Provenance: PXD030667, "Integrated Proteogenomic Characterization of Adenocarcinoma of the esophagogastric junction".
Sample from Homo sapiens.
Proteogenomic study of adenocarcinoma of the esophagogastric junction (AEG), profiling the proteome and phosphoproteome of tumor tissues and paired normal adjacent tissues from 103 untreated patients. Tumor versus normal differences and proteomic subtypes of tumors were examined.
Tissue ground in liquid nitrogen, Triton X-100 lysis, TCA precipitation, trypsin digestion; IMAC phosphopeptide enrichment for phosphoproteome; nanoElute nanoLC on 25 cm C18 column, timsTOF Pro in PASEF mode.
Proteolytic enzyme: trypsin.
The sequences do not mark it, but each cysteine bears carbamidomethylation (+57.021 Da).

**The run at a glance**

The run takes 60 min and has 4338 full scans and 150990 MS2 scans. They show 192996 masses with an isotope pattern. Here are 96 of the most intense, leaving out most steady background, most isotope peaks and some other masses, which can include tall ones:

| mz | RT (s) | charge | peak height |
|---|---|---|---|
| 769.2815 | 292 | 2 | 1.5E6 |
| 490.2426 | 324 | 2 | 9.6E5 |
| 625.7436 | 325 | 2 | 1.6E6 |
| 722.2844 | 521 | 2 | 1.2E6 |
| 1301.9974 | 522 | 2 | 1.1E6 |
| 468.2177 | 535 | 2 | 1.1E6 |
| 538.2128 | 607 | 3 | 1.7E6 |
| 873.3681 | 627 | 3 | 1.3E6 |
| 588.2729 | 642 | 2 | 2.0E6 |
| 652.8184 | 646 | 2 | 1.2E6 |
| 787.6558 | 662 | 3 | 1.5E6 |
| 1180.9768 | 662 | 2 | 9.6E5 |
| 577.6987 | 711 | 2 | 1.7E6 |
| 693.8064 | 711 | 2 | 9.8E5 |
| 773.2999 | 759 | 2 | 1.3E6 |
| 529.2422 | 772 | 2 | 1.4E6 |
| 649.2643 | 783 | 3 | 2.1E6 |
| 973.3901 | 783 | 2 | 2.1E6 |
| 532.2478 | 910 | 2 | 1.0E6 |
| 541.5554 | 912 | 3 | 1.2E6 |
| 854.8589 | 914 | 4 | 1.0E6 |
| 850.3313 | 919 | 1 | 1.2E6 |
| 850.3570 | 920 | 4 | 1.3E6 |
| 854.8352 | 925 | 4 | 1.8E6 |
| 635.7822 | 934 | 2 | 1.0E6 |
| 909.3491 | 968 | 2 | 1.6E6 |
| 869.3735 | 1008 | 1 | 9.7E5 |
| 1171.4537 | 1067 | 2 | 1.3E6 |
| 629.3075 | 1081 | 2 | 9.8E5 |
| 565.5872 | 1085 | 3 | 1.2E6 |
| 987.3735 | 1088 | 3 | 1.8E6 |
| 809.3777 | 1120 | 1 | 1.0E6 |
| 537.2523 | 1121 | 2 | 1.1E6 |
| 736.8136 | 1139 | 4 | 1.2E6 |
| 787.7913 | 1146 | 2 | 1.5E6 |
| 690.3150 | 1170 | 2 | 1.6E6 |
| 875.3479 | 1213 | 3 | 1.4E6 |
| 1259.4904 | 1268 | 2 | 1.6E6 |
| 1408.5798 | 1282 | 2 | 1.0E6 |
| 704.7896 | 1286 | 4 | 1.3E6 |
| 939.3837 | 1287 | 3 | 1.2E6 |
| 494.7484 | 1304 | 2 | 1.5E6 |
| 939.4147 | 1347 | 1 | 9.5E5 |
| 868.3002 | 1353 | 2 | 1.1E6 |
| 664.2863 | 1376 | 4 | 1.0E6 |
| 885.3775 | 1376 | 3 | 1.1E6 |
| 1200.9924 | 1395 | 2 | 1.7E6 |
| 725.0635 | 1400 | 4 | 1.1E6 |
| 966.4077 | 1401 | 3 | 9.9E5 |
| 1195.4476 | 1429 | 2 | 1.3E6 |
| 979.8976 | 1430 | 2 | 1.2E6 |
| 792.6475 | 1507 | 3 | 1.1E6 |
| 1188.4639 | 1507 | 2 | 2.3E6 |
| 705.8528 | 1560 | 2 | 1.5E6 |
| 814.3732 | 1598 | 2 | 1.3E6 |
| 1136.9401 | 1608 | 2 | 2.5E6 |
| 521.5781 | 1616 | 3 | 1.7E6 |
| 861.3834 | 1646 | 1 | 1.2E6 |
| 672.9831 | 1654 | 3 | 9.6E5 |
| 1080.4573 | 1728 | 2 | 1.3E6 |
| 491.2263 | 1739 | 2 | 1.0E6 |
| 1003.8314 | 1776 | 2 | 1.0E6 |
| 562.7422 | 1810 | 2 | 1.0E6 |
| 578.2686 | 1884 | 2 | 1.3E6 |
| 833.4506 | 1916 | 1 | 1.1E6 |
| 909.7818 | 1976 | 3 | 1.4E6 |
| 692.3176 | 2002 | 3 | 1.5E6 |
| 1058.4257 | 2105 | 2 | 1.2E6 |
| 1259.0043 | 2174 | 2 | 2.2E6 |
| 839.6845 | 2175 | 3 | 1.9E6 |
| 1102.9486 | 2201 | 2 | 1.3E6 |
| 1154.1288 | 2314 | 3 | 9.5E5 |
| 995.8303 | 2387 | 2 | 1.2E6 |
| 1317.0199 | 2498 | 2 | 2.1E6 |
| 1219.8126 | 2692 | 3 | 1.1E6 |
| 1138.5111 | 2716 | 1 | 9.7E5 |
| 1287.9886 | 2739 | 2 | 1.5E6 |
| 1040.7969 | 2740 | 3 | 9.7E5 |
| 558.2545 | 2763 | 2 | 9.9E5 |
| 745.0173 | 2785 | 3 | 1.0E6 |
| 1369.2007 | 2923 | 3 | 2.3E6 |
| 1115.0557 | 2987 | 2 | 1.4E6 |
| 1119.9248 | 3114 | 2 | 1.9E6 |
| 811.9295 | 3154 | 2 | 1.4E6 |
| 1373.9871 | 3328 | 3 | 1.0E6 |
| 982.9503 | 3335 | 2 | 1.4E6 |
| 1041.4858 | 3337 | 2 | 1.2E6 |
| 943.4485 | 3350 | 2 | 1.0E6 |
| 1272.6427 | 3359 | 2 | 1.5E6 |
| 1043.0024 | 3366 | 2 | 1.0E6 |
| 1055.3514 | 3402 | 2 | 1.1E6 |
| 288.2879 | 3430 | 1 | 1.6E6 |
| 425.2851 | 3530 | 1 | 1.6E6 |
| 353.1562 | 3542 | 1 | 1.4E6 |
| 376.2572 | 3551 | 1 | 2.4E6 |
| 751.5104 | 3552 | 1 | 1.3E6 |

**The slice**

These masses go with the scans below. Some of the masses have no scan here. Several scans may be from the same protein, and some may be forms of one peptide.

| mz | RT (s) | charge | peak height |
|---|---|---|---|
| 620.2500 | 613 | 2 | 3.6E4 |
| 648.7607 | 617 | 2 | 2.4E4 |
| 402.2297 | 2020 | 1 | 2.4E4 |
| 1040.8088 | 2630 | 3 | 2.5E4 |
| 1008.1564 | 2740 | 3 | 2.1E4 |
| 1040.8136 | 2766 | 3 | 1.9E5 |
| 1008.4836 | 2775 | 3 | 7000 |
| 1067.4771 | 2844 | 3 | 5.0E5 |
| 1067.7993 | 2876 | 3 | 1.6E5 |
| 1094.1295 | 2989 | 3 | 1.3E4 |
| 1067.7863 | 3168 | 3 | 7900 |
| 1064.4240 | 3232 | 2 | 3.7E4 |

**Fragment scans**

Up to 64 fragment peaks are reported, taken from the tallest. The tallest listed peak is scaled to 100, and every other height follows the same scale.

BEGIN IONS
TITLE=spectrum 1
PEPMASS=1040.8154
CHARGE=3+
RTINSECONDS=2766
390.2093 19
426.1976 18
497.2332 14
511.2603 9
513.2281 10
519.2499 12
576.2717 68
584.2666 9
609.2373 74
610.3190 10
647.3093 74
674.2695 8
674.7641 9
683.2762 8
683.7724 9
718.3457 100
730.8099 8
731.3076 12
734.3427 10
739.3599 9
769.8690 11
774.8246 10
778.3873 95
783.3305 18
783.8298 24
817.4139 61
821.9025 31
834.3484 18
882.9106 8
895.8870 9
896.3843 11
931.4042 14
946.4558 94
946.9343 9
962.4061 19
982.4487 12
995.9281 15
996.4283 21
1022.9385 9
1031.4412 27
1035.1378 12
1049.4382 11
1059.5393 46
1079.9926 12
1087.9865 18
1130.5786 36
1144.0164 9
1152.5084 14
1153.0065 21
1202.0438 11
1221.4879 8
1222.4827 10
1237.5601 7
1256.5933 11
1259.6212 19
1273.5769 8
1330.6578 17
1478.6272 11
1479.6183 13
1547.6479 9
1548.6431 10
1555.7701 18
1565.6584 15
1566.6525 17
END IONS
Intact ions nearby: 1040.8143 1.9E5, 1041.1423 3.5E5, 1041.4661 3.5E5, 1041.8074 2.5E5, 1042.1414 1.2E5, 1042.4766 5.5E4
Interpreted peaks: 390.2093 y4 | 519.2499 y5 | 576.2717 y6 | 647.3093 y7 | 718.3457 y8 | 817.4139 y9 | 946.4558 y10 | 1059.5393 y11 | 1130.5786 y12 | 1259.6212 y13 | 1330.6578 y14 | 1555.7701 y16 | 778.3873 y16++ | 821.9025 y17++ | 1256.5933 y26++ | 609.2373 b5 | 834.3484 b7 | 962.4061 b8 | 1049.4382 b9 | 1221.4879 b11 | 683.2762 b13++ | 1478.6272 b14 | 1565.6584 b15 | 783.3305 b15++ | 895.8870 b17++ | 931.4042 b18++ | 995.9281 b19++ | 1031.4412 b20++ | 1087.9865 b21++ | 1152.5084 b22++ | 1202.0438 b23++ | 1237.5601 b24++ | 769.8690 y16-NH3++ | 511.2603 b5-H3PO4 | 674.2695 b13-H2O++ | 674.7641 b13-NH3++ | 730.8099 b14-H2O++ | 731.3076 b14-NH3++ | 1547.6479 b15-H2O | 734.3427 b15-H3PO4++ | 774.8246 b15-NH3++ | 946.9343 b19-H3PO4++ | 982.4487 b20-H3PO4++ | 1022.9385 b20-NH3++ | 1035.1378 p-NH3+++ | 426.1976 internal PQAE | 497.2332 internal PQAEA | 610.3190 internal PQAEAI | 683.7724 b13++ iso1 | 783.8298 b15++ iso1 | 896.3843 b17++ iso1 | 996.4283 b19++ iso1 | 1153.0065 b22++ iso1 | 1222.4827 b11 iso1 | 1479.6183 b14 iso1 | 1548.6431 b15-H2O iso1 | 1566.6525 b15 iso1
What it could be:
1) RVS(+79.97)GEPQQSGDGSLSPQAEAIEVAAGESAGR: 99%

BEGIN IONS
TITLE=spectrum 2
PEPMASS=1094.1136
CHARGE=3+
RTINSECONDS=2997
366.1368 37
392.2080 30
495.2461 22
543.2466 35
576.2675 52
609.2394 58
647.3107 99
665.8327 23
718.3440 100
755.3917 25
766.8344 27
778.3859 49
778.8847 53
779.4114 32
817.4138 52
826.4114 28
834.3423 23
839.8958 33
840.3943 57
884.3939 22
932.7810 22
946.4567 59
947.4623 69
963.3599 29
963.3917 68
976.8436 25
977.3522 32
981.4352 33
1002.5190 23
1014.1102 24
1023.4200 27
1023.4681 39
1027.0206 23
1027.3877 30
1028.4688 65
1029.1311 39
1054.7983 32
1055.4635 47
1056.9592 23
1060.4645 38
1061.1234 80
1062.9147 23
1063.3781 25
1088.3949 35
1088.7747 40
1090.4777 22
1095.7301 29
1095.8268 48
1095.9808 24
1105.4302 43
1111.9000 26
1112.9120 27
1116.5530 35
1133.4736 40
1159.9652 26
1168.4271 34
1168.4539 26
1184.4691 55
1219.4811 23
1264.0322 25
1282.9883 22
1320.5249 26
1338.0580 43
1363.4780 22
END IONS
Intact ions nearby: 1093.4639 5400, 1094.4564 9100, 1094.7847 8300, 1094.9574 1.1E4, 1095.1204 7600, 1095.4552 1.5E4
Interpreted peaks: 576.2675 y6 | 647.3107 y7 | 718.3440 y8 | 817.4138 y9 | 946.4567 y10 | 665.8327 y14++ | 778.3859 y16++ | 1159.9652 y23++ | 609.2394 b5 | 834.3423 b7 | 981.4352 y20-H3PO4++ | 778.8847 y16++ iso1 | 947.4623 y10 iso1
What it could be:
1) RVS(+79.97)GEPQQSGDGS(+79.97)LS(+79.97)PQAEAIEVAAGESAGR: 40%
2) RVS(+79.97)GEPQQS(+79.97)GDGSLS(+79.97)PQAEAIEVAAGESAGR: 30%
3) RVS(+79.97)GEPQQS(+79.97)GDGS(+79.97)LSPQAEAIEVAAGESAGR: 15%
4) other: 15%
Too few site-determining ions to place the modification firmly.

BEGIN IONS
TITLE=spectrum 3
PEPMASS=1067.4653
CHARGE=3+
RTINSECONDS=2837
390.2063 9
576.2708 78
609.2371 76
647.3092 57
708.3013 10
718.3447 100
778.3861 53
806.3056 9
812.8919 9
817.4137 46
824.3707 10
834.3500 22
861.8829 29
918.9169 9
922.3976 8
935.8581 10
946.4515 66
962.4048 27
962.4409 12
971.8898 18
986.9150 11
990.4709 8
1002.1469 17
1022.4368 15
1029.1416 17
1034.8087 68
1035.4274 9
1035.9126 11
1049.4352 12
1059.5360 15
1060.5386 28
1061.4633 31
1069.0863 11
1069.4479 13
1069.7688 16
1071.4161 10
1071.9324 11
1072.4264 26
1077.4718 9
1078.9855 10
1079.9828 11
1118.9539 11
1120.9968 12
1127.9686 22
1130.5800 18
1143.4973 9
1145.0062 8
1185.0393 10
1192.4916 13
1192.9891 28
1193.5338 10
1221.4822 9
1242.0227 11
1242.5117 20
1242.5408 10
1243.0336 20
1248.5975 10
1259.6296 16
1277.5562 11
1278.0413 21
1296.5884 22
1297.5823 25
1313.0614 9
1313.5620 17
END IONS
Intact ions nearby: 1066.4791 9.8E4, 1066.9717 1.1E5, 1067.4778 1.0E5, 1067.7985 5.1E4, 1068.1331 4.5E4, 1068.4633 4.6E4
Relative to scan 1, the neutral mass is about 79.95 Da heavier. Shared peaks include that scan's y7, y8, y9, y10, y11, y12, y13 and y16++. Moved by the same mass, divided by the ion's charge: that scan's b17++ to 935.8581, b19++ to 1035.9126, b20++ to 1071.4161, b21++ to 1127.9686, b22++ to 1192.4916.
Interpreted peaks: 390.2063 y4 | 576.2708 y6 | 647.3092 y7 | 718.3447 y8 | 817.4137 y9 | 946.4515 y10 | 1059.5360 y11 | 1130.5800 y12 | 1259.6296 y13 | 778.3861 y16++ | 861.8829 y17++ | 1296.5884 y26++ | 609.2371 b5 | 834.3500 b7 | 962.4048 b8 | 1049.4352 b9 | 1221.4822 b11 | 935.8581 b17++ | 1035.9126 b19++ | 1071.4161 b20++ | 1127.9686 b21++ | 1192.4916 b22++ | 1242.0227 b23++ | 1277.5562 b24++ | 1313.0614 b25++ | 812.8919 y17-H3PO4++ | 922.3976 b18-H3PO4++ | 986.9150 b19-H3PO4++ | 1022.4368 b20-H3PO4++ | 1078.9855 b21-H3PO4++ | 1118.9539 b21-H2O++ | 1143.4973 b22-H3PO4++ | 1034.8087 p-H3PO4+++ | 1061.4633 p-H2O+++ | 1192.9891 b22++ iso1 | 1313.5620 b25++ iso1
What it could be:
1) RVS(+79.97)GEPQQSGDGSLS(+79.97)PQAEAIEVAAGESAGR: 90%
2) RVS(+79.97)GEPQQSGDGS(+79.97)LSPQAEAIEVAAGESAGR: 5%
Too few site-determining ions to place the modification firmly.

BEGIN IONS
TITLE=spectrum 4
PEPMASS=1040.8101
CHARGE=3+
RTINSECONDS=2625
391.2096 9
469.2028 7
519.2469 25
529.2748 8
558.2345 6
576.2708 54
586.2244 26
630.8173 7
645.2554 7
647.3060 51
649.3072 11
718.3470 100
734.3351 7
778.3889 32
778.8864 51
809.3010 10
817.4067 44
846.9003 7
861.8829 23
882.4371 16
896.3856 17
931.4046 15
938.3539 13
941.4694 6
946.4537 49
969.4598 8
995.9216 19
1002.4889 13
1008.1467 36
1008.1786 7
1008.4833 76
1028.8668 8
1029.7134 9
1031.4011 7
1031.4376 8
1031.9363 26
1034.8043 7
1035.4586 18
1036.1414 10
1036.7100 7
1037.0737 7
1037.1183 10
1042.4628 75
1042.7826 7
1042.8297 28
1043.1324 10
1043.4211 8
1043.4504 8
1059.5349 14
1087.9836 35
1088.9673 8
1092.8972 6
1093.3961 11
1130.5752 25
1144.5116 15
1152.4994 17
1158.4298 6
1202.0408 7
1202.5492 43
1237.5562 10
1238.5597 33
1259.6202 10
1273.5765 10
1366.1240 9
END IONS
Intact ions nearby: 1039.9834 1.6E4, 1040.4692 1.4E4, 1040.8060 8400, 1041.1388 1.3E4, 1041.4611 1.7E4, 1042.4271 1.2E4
Same precursor as scan 1, but 2 min earlier. A modification may sit on another residue here, which would move the fragments between the two sites. Recurring here: that scan's y7, y8, y9, y10, y11, y12, y13 and y16++.
Interpreted peaks: 519.2469 y5 | 576.2708 y6 | 647.3060 y7 | 718.3470 y8 | 817.4067 y9 | 946.4537 y10 | 1059.5349 y11 | 1130.5752 y12 | 1259.6202 y13 | 778.3889 y16++ | 861.8829 y17++ | 529.2748 b5 | 882.4371 b8 | 969.4598 b9 | 931.4046 b18++ | 995.9216 b19++ | 1031.4376 b20++ | 1087.9836 b21++ | 1152.4994 b22++ | 1202.0408 b23++ | 1237.5562 b24++ | 1366.1240 b27++ | 941.4694 y20-H3PO4++ | 1008.4833 b10-H2O | 734.3351 b15-H3PO4++ | 846.9003 b17-H3PO4++ | 1008.1467 p-H3PO4+++ | 1034.8043 p-H2O+++ | 778.8864 y16++ iso1
What it could be:
1) RVSGEPQQSGDGSLS(+79.97)PQAEAIEVAAGESAGR: 85%
2) RVSGEPQQSGDGS(+79.97)LSPQAEAIEVAAGESAGR: 10%
Too few site-determining ions to place the modification firmly.

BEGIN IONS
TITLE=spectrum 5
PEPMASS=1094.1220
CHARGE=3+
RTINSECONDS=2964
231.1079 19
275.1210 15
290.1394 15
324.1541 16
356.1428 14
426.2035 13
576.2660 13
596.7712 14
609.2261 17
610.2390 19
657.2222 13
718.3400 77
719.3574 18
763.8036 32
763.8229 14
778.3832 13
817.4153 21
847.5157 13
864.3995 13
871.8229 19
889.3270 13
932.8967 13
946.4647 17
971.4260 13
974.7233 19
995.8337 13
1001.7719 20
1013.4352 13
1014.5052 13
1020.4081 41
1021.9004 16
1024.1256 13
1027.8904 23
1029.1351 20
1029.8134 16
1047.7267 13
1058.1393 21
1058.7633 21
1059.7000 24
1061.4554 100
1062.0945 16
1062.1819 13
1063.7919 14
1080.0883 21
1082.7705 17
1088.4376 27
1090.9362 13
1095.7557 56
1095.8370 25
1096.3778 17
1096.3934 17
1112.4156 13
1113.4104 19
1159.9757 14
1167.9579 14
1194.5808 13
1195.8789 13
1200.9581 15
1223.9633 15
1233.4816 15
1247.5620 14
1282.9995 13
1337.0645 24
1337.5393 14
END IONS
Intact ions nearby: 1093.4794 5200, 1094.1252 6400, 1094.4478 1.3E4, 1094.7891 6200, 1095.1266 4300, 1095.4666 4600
Interpreted peaks: 576.2660 y6 | 324.1541 y7++ | 718.3400 y8 | 817.4153 y9 | 946.4647 y10 | 778.3832 y16++ | 1159.9757 y23++ | 609.2261 b5 | 1167.9579 b21++ | 1223.9633 b22-NH3++ | 1061.4554 p-H3PO4+++ | 1088.4376 p-NH3+++
What it could be:
1) RVS(+79.97)GEPQQS(+79.97)GDGSLS(+79.97)PQAEAIEVAAGESAGR: 20%
2) RVS(+79.97)GEPQQSGDGS(+79.97)LS(+79.97)PQAEAIEVAAGESAGR: 20%
3) RVS(+79.97)GEPQQS(+79.97)GDGS(+79.97)LSPQAEAIEVAAGESAGR: 10%
4) RVSGEPQQS(+79.97)GDGS(+79.97)LS(+79.97)PQAEAIEVAAGESAGR: 5%
5) other: 45%
Too few site-determining ions to place the modification firmly.

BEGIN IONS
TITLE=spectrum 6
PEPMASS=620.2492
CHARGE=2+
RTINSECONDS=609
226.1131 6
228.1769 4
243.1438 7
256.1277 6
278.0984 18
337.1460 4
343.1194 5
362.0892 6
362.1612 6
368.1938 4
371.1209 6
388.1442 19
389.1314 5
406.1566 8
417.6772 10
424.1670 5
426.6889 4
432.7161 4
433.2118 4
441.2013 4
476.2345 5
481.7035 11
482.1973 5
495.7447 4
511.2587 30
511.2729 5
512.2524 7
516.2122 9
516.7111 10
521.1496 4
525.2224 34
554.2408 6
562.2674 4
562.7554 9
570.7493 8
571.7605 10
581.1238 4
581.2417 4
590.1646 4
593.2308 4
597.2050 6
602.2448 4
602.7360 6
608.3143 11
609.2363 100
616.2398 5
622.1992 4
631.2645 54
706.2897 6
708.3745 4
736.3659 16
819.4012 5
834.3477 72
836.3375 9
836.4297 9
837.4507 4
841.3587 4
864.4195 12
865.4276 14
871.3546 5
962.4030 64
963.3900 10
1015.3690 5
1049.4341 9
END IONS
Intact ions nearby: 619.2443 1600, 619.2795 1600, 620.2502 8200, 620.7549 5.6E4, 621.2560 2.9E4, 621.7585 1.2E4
Compared with scan 1, the neutral mass is about 1880.94 Da lighter. Recurring here: scan 1's b5, b7, b8 and b9.
Interpreted peaks: 278.0984 y3 | 406.1566 y4 | 631.2645 y6 | 609.2363 b5 | 706.2897 b6 | 834.3477 b7 | 417.6772 b7++ | 962.4030 b8 | 481.7035 b8++ | 1049.4341 b9 | 525.2224 b9++ | 388.1442 y4-H2O | 389.1314 y4-NH3 | 511.2587 b5-H3PO4 | 608.3143 b6-H3PO4 | 736.3659 b7-H3PO4 | 864.4195 b8-H3PO4 | 432.7161 b8-H3PO4++ | 476.2345 b9-H3PO4++ | 516.7111 b9-NH3++ | 581.2417 a5 | 865.4276 b8-H3PO4 iso1
What it could be:
1) RVS(+79.97)GEPQQSGD: 99%

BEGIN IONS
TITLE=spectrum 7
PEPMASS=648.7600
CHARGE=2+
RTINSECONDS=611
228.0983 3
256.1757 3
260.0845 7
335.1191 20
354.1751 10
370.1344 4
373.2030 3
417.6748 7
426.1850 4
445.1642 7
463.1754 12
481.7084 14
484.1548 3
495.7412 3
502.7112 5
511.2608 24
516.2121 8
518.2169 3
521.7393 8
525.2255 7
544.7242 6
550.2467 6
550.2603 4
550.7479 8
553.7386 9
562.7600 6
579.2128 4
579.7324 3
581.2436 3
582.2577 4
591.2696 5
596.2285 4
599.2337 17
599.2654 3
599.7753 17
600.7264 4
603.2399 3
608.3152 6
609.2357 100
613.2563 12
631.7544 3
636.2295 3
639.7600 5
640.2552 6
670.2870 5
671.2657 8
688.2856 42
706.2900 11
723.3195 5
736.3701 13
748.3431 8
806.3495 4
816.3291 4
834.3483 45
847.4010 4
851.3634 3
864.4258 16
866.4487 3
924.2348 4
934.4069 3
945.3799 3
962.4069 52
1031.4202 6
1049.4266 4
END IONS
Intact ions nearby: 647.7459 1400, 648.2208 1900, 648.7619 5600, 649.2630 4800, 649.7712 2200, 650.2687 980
Relative to scan 6, this peptide measures about 57.02 Da heavier. The peaks in common include scan 6's b5, b6, b7, b7++, b8, b8++, b9 and b9++. Shifted by that mass: scan 6's y3 to 335.1191 (y4 here), y4 to 463.1754 (y5 here), y6 to 688.2856 (y7 here).
Interpreted peaks: 335.1191 y4 | 463.1754 y5 | 688.2856 y7 | 256.1757 b2 | 609.2357 b5 | 706.2900 b6 | 834.3483 b7 | 417.6748 b7++ | 962.4069 b8 | 481.7084 b8++ | 1049.4266 b9 | 525.2255 b9++ | 553.7386 b10++ | 445.1642 y5-H2O | 670.2870 y7-H2O | 671.2657 y7-NH3 | 511.2608 b5-H3PO4 | 608.3152 b6-H3PO4 | 736.3701 b7-H3PO4 | 816.3291 b7-H2O | 864.4258 b8-H3PO4 | 945.3799 b8-NH3 | 1031.4202 b9-H2O | 516.2121 b9-H2O++ | 544.7242 b10-H2O++ | 581.2436 a5 | 806.3495 a7 | 934.4069 a8 | 599.7753 p-H3PO4++ | 639.7600 p-H2O++ | 640.2552 p-NH3++ | 260.0845 internal SGD | 354.1751 internal PQQ | 613.2563 internal PQQSGD
What it could be:
1) RVS(+79.97)GEPQQSGDG: 99%

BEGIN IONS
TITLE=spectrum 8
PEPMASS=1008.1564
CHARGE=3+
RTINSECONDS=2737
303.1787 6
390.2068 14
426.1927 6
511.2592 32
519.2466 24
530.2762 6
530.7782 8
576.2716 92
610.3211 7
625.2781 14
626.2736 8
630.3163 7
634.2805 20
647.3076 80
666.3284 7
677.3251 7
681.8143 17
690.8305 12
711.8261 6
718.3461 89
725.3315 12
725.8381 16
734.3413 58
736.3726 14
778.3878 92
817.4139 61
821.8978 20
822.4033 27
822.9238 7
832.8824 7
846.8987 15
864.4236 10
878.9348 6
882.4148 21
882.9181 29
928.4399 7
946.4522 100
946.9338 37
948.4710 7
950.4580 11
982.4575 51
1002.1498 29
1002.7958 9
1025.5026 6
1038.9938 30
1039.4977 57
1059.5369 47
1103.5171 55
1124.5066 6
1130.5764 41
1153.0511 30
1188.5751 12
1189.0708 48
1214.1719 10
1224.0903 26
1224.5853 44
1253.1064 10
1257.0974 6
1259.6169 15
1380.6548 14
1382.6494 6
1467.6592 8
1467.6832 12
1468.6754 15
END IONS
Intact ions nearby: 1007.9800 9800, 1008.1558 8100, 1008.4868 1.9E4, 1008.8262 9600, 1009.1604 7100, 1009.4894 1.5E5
Relative to scan 4, this peptide measures about 97.96 Da lighter. Shared peaks include that scan's y7, y8, y9, y10, y11, y12, y13 and y16++. Shifted by that mass, divided by the ion's charge: scan 4's b18++ to 882.4148, b19++ to 946.9338, b20++ to 982.4575, b21++ to 1038.9938, b22++ to 1103.5171.
Interpreted peaks: 303.1787 y3 | 390.2068 y4 | 519.2466 y5 | 576.2716 y6 | 647.3076 y7 | 718.3461 y8 | 817.4139 y9 | 946.4522 y10 | 1059.5369 y11 | 530.2762 y11++ | 1130.5764 y12 | 1259.6169 y13 | 630.3163 y13++ | 778.3878 y16++ | 821.8978 y17++ | 950.4580 y20++ | 511.2592 b5 | 736.3726 b7 | 864.4236 b8 | 634.2805 b13++ | 1380.6548 b14 | 690.8305 b14++ | 1467.6832 b15 | 734.3413 b15++ | 846.8987 b17++ | 882.4148 b18++ | 946.9338 b19++ | 982.4575 b20++ | 1038.9938 b21++ | 1103.5171 b22++ | 1153.0511 b23++ | 1188.5751 b24++ | 1224.0903 b25++ | 928.4399 y10-H2O | 625.2781 b13-H2O++ | 681.8143 b14-H2O++ | 725.3315 b15-H2O++ | 725.8381 b15-NH3++ | 1002.1498 p-H2O+++ | 610.3211 internal PQAEAI | 822.4033 y17++ iso1 | 882.9181 b18++ iso1 | 1039.4977 b21++ iso1 | 1224.5853 b25++ iso1 | 1468.6754 b15 iso1
What it could be:
1) RVS(-18.01)GEPQQSGDGSLSPQAEAIEVAAGESAGR: 70%
2) RVSGE(-18.01)PQQSGDGSLSPQAEAIEVAAGESAGR: 10%
3) other: 20%
Too few site-determining ions to place the modification firmly.

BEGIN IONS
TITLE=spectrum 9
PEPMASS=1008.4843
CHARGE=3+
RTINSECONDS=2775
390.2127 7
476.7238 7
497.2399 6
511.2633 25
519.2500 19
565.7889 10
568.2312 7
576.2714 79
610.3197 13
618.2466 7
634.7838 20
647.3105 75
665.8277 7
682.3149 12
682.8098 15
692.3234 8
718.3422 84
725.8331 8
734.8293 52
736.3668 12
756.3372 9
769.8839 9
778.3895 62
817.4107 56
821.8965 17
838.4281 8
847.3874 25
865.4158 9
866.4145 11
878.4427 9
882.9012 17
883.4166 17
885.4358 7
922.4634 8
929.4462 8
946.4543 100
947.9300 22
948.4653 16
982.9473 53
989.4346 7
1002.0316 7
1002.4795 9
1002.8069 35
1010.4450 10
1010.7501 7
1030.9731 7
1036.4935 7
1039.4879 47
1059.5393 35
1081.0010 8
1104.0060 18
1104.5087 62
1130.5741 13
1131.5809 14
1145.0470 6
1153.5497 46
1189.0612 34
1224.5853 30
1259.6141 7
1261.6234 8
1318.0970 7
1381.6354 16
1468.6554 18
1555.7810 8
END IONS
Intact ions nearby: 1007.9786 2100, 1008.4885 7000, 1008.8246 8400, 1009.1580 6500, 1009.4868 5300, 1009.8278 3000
Interpreted peaks: 390.2127 y4 | 519.2500 y5 | 576.2714 y6 | 647.3105 y7 | 718.3422 y8 | 817.4107 y9 | 946.4543 y10 | 1059.5393 y11 | 1130.5741 y12 | 565.7889 y12++ | 1259.6141 y13 | 665.8277 y14++ | 1555.7810 y16 | 778.3895 y16++ | 821.8965 y17++ | 878.4427 y18++ | 1036.4935 y22++ | 865.4158 b8 | 476.7238 b9++ | 634.7838 b13++ | 1381.6354 b14 | 1468.6554 b15 | 734.8293 b15++ | 847.3874 b17++ | 882.9012 b18++ | 982.9473 b20++ | 1039.4879 b21++ | 1104.0060 b22++ | 1153.5497 b23++ | 1189.0612 b24++ | 1224.5853 b25++ | 929.4462 y10-NH3 | 769.8839 y16-NH3++ | 511.2633 b5-H2O | 736.3668 b7-H2O | 682.3149 b14-H2O++ | 682.8098 b14-NH3++ | 725.8331 b15-H2O++ | 1030.9731 b21-NH3++ | 1145.0470 b23-NH3++ | 1002.4795 p-H2O+++ | 1002.8069 p-NH3+++ | 610.3197 internal PQAEAI | 1131.5809 y12 iso1
What it could be:
1) RVSGEPQQ(-17.03)SGDGSLSPQAEAIEVAAGESAGR: 35%
2) RVSGEPQ(-17.03)QSGDGSLSPQAEAIEVAAGESAGR: 35%
3) other: 30%
Too few site-determining ions to place the modification firmly.

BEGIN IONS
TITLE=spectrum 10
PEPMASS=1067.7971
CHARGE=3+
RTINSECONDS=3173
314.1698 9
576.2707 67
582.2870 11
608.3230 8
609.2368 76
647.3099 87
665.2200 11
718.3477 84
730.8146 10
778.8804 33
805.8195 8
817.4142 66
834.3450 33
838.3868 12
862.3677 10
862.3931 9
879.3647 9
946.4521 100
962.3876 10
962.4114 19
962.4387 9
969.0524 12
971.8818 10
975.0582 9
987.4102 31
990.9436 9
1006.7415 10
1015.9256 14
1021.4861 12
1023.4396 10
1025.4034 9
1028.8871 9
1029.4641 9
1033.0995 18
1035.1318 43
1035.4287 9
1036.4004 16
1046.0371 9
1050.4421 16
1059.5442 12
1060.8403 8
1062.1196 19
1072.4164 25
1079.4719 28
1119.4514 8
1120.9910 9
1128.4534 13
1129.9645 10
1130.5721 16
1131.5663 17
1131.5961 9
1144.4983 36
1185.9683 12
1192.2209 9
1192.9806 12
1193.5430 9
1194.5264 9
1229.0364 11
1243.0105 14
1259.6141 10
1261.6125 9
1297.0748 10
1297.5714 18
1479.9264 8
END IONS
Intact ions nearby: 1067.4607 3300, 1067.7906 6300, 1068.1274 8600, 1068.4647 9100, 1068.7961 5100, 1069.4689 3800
Against scan 3, this peptide measures about 1.00 Da heavier. Shared peaks include scan 3's y6, y7, y8, y9, y10, y11, y12 and y13. Moved by the same mass, divided by the ion's charge: scan 3's b19++ to 1036.4004, b21++ to 1128.4534, b22++ to 1192.9806, y16++ to 778.8804, y26++ to 1297.0748.
Interpreted peaks: 576.2707 y6 | 647.3099 y7 | 718.3477 y8 | 817.4142 y9 | 946.4521 y10 | 1059.5442 y11 | 1130.5721 y12 | 1259.6141 y13 | 778.8804 y16++ | 1297.0748 y26++ | 609.2368 b5 | 834.3450 b7 | 962.4114 b8 | 971.8818 b18++ | 1036.4004 b19++ | 1128.4534 b21++ | 1192.9806 b22++ | 608.3230 b6-H3PO4 | 730.8146 b14-H3PO4++ | 987.4102 b19-H3PO4++ | 1079.4719 b21-H3PO4++ | 1119.4514 b21-H2O++ | 1193.5430 b23-H3PO4++ | 1229.0364 b24-H3PO4++ | 1035.1318 p-H3PO4+++ | 1062.1196 p-NH3+++ | 314.1698 internal EAI | 1131.5663 y12 iso1 | 1297.5714 y26++ iso1
What it could be:
1) RVS(+79.97)GEPQQS(+79.97)GDGSLSPQ(+0.98)AEAIEVAAGESAGR: 90%

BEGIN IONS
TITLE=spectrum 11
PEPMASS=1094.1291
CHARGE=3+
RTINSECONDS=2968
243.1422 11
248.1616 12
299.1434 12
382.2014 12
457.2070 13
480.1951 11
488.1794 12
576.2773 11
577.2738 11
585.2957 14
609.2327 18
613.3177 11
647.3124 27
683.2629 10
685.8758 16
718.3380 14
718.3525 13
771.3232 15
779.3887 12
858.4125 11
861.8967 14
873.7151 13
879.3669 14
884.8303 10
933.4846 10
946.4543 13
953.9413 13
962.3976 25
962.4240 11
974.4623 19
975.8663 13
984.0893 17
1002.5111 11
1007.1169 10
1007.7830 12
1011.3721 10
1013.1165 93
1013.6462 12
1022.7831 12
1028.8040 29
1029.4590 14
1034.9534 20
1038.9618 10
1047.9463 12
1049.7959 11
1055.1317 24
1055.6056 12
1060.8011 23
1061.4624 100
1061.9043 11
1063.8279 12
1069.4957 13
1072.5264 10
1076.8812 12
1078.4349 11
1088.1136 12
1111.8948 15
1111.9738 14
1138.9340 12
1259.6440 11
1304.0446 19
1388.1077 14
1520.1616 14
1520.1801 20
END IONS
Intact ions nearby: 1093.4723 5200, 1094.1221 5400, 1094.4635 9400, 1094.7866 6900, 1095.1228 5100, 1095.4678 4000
Interpreted peaks: 576.2773 y6 | 647.3124 y7 | 718.3525 y8 | 946.4543 y10 | 1259.6440 y13 | 861.8967 y17++ | 480.1951 b4 | 609.2327 b5 | 962.3976 b8 | 975.8663 b17++ | 1011.3721 b18++ | 1038.9618 y21-H3PO4++ | 1304.0446 b25-H3PO4++ | 1061.4624 p-H3PO4+++ | 1088.1136 p-H2O+++
What it could be:
1) RVS(+79.97)GEPQQSGDGS(+79.97)LS(+79.97)PQAEAIEVAAGESAGR: 45%
2) RVS(+79.97)GEPQQS(+79.97)GDGSLS(+79.97)PQAEAIEVAAGESAGR: 30%
3) RVS(+79.97)GEPQQS(+79.97)GDGS(+79.97)LSPQAEAIEVAAGESAGR: 5%
4) other: 20%
Too few site-determining ions to place the modification firmly.

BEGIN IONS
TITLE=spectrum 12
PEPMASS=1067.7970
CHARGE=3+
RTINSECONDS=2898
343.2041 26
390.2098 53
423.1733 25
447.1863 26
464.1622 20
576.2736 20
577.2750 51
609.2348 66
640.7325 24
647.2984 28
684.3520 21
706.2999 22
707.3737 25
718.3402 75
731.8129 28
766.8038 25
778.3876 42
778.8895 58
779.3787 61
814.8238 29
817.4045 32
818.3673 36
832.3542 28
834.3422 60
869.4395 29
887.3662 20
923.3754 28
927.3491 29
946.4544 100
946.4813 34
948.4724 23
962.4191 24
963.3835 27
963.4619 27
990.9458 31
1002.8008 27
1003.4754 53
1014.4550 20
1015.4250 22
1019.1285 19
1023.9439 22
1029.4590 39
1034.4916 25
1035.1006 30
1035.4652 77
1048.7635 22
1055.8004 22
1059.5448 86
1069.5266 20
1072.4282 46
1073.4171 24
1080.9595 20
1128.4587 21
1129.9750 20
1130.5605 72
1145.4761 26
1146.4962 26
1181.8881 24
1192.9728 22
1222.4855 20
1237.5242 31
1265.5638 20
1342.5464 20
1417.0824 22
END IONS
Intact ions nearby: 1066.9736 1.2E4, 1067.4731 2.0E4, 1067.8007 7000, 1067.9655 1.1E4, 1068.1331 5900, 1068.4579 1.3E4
Interpreted peaks: 390.2098 y4 | 576.2736 y6 | 647.2984 y7 | 718.3402 y8 | 817.4045 y9 | 946.4544 y10 | 1059.5448 y11 | 1130.5605 y12 | 778.3876 y16++ | 1015.4250 y30+++ | 423.1733 b3 | 609.2348 b5 | 706.2999 b6 | 834.3422 b7 | 962.4191 b8 | 869.4395 y18-H3PO4++ | 927.3491 b17-NH3++ | 577.2750 y6 iso1 | 778.8895 y16++ iso1
What it could be:
1) RVS(+79.97)GEPQQSGDGSLS(+79.97)PQAEAIEVAAGESAGR at M+1: 55%
2) RVS(+79.97)GEPQQ(+0.98)SGDGS(+79.97)LSPQAEAIEVAAGESAGR: 15%
3) RVS(+79.97)GEPQQSGDGS(+79.97)LSPQAEAIEVAAGESAGR at M+1: 10%
4) RVS(+79.97)GEPQQS(+79.97)GDGSLSPQAEAIEVAAGESAGR at M+1: 10%

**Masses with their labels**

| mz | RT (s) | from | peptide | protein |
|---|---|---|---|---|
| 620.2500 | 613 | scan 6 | RVS(+79.97)GEPQQSGD | CLIC6 |
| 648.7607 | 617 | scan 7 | RVS(+79.97)GEPQQSGDG | CLIC6 |
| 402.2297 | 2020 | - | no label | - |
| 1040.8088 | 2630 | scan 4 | RVSGEPQQSGDGSLS(+79.97)PQAEAIEVAAGESAGR (site uncertain) | CLIC6 |
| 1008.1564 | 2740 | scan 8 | RVS(-18.01)GEPQQSGDGSLSPQAEAIEVAAGESAGR (site uncertain) | CLIC6 |
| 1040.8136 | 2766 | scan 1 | RVS(+79.97)GEPQQSGDGSLSPQAEAIEVAAGESAGR | CLIC6 |
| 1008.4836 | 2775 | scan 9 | RVSGEPQQ(-17.03)SGDGSLSPQAEAIEVAAGESAGR (only a guess) | CLIC6, if the peptide is right |
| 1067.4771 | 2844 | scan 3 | RVS(+79.97)GEPQQSGDGSLS(+79.97)PQAEAIEVAAGESAGR (site uncertain) | CLIC6 |
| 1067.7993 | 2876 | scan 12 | RVS(+79.97)GEPQQSGDGSLS(+79.97)PQAEAIEVAAGESAGR at M+1 (modification uncertain) | CLIC6 |
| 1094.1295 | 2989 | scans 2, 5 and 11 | RVS(+79.97)GEPQQSGDGS(+79.97)LS(+79.97)PQAEAIEVAAGESAGR (site uncertain) | CLIC6 |
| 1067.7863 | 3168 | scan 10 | RVS(+79.97)GEPQQS(+79.97)GDGSLSPQ(+0.98)AEAIEVAAGESAGR | CLIC6 |
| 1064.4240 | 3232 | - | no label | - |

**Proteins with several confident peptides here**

- Scans 1, 2, 3, 4, 6, 7, 8, 10, 11 and 12: 3 peptides of Chloride intracellular channel protein 6 (CLIC6, Q96NY7). These scans cover residues 291-321 of its 704 residues. Scans 5 and 9 may belong here too.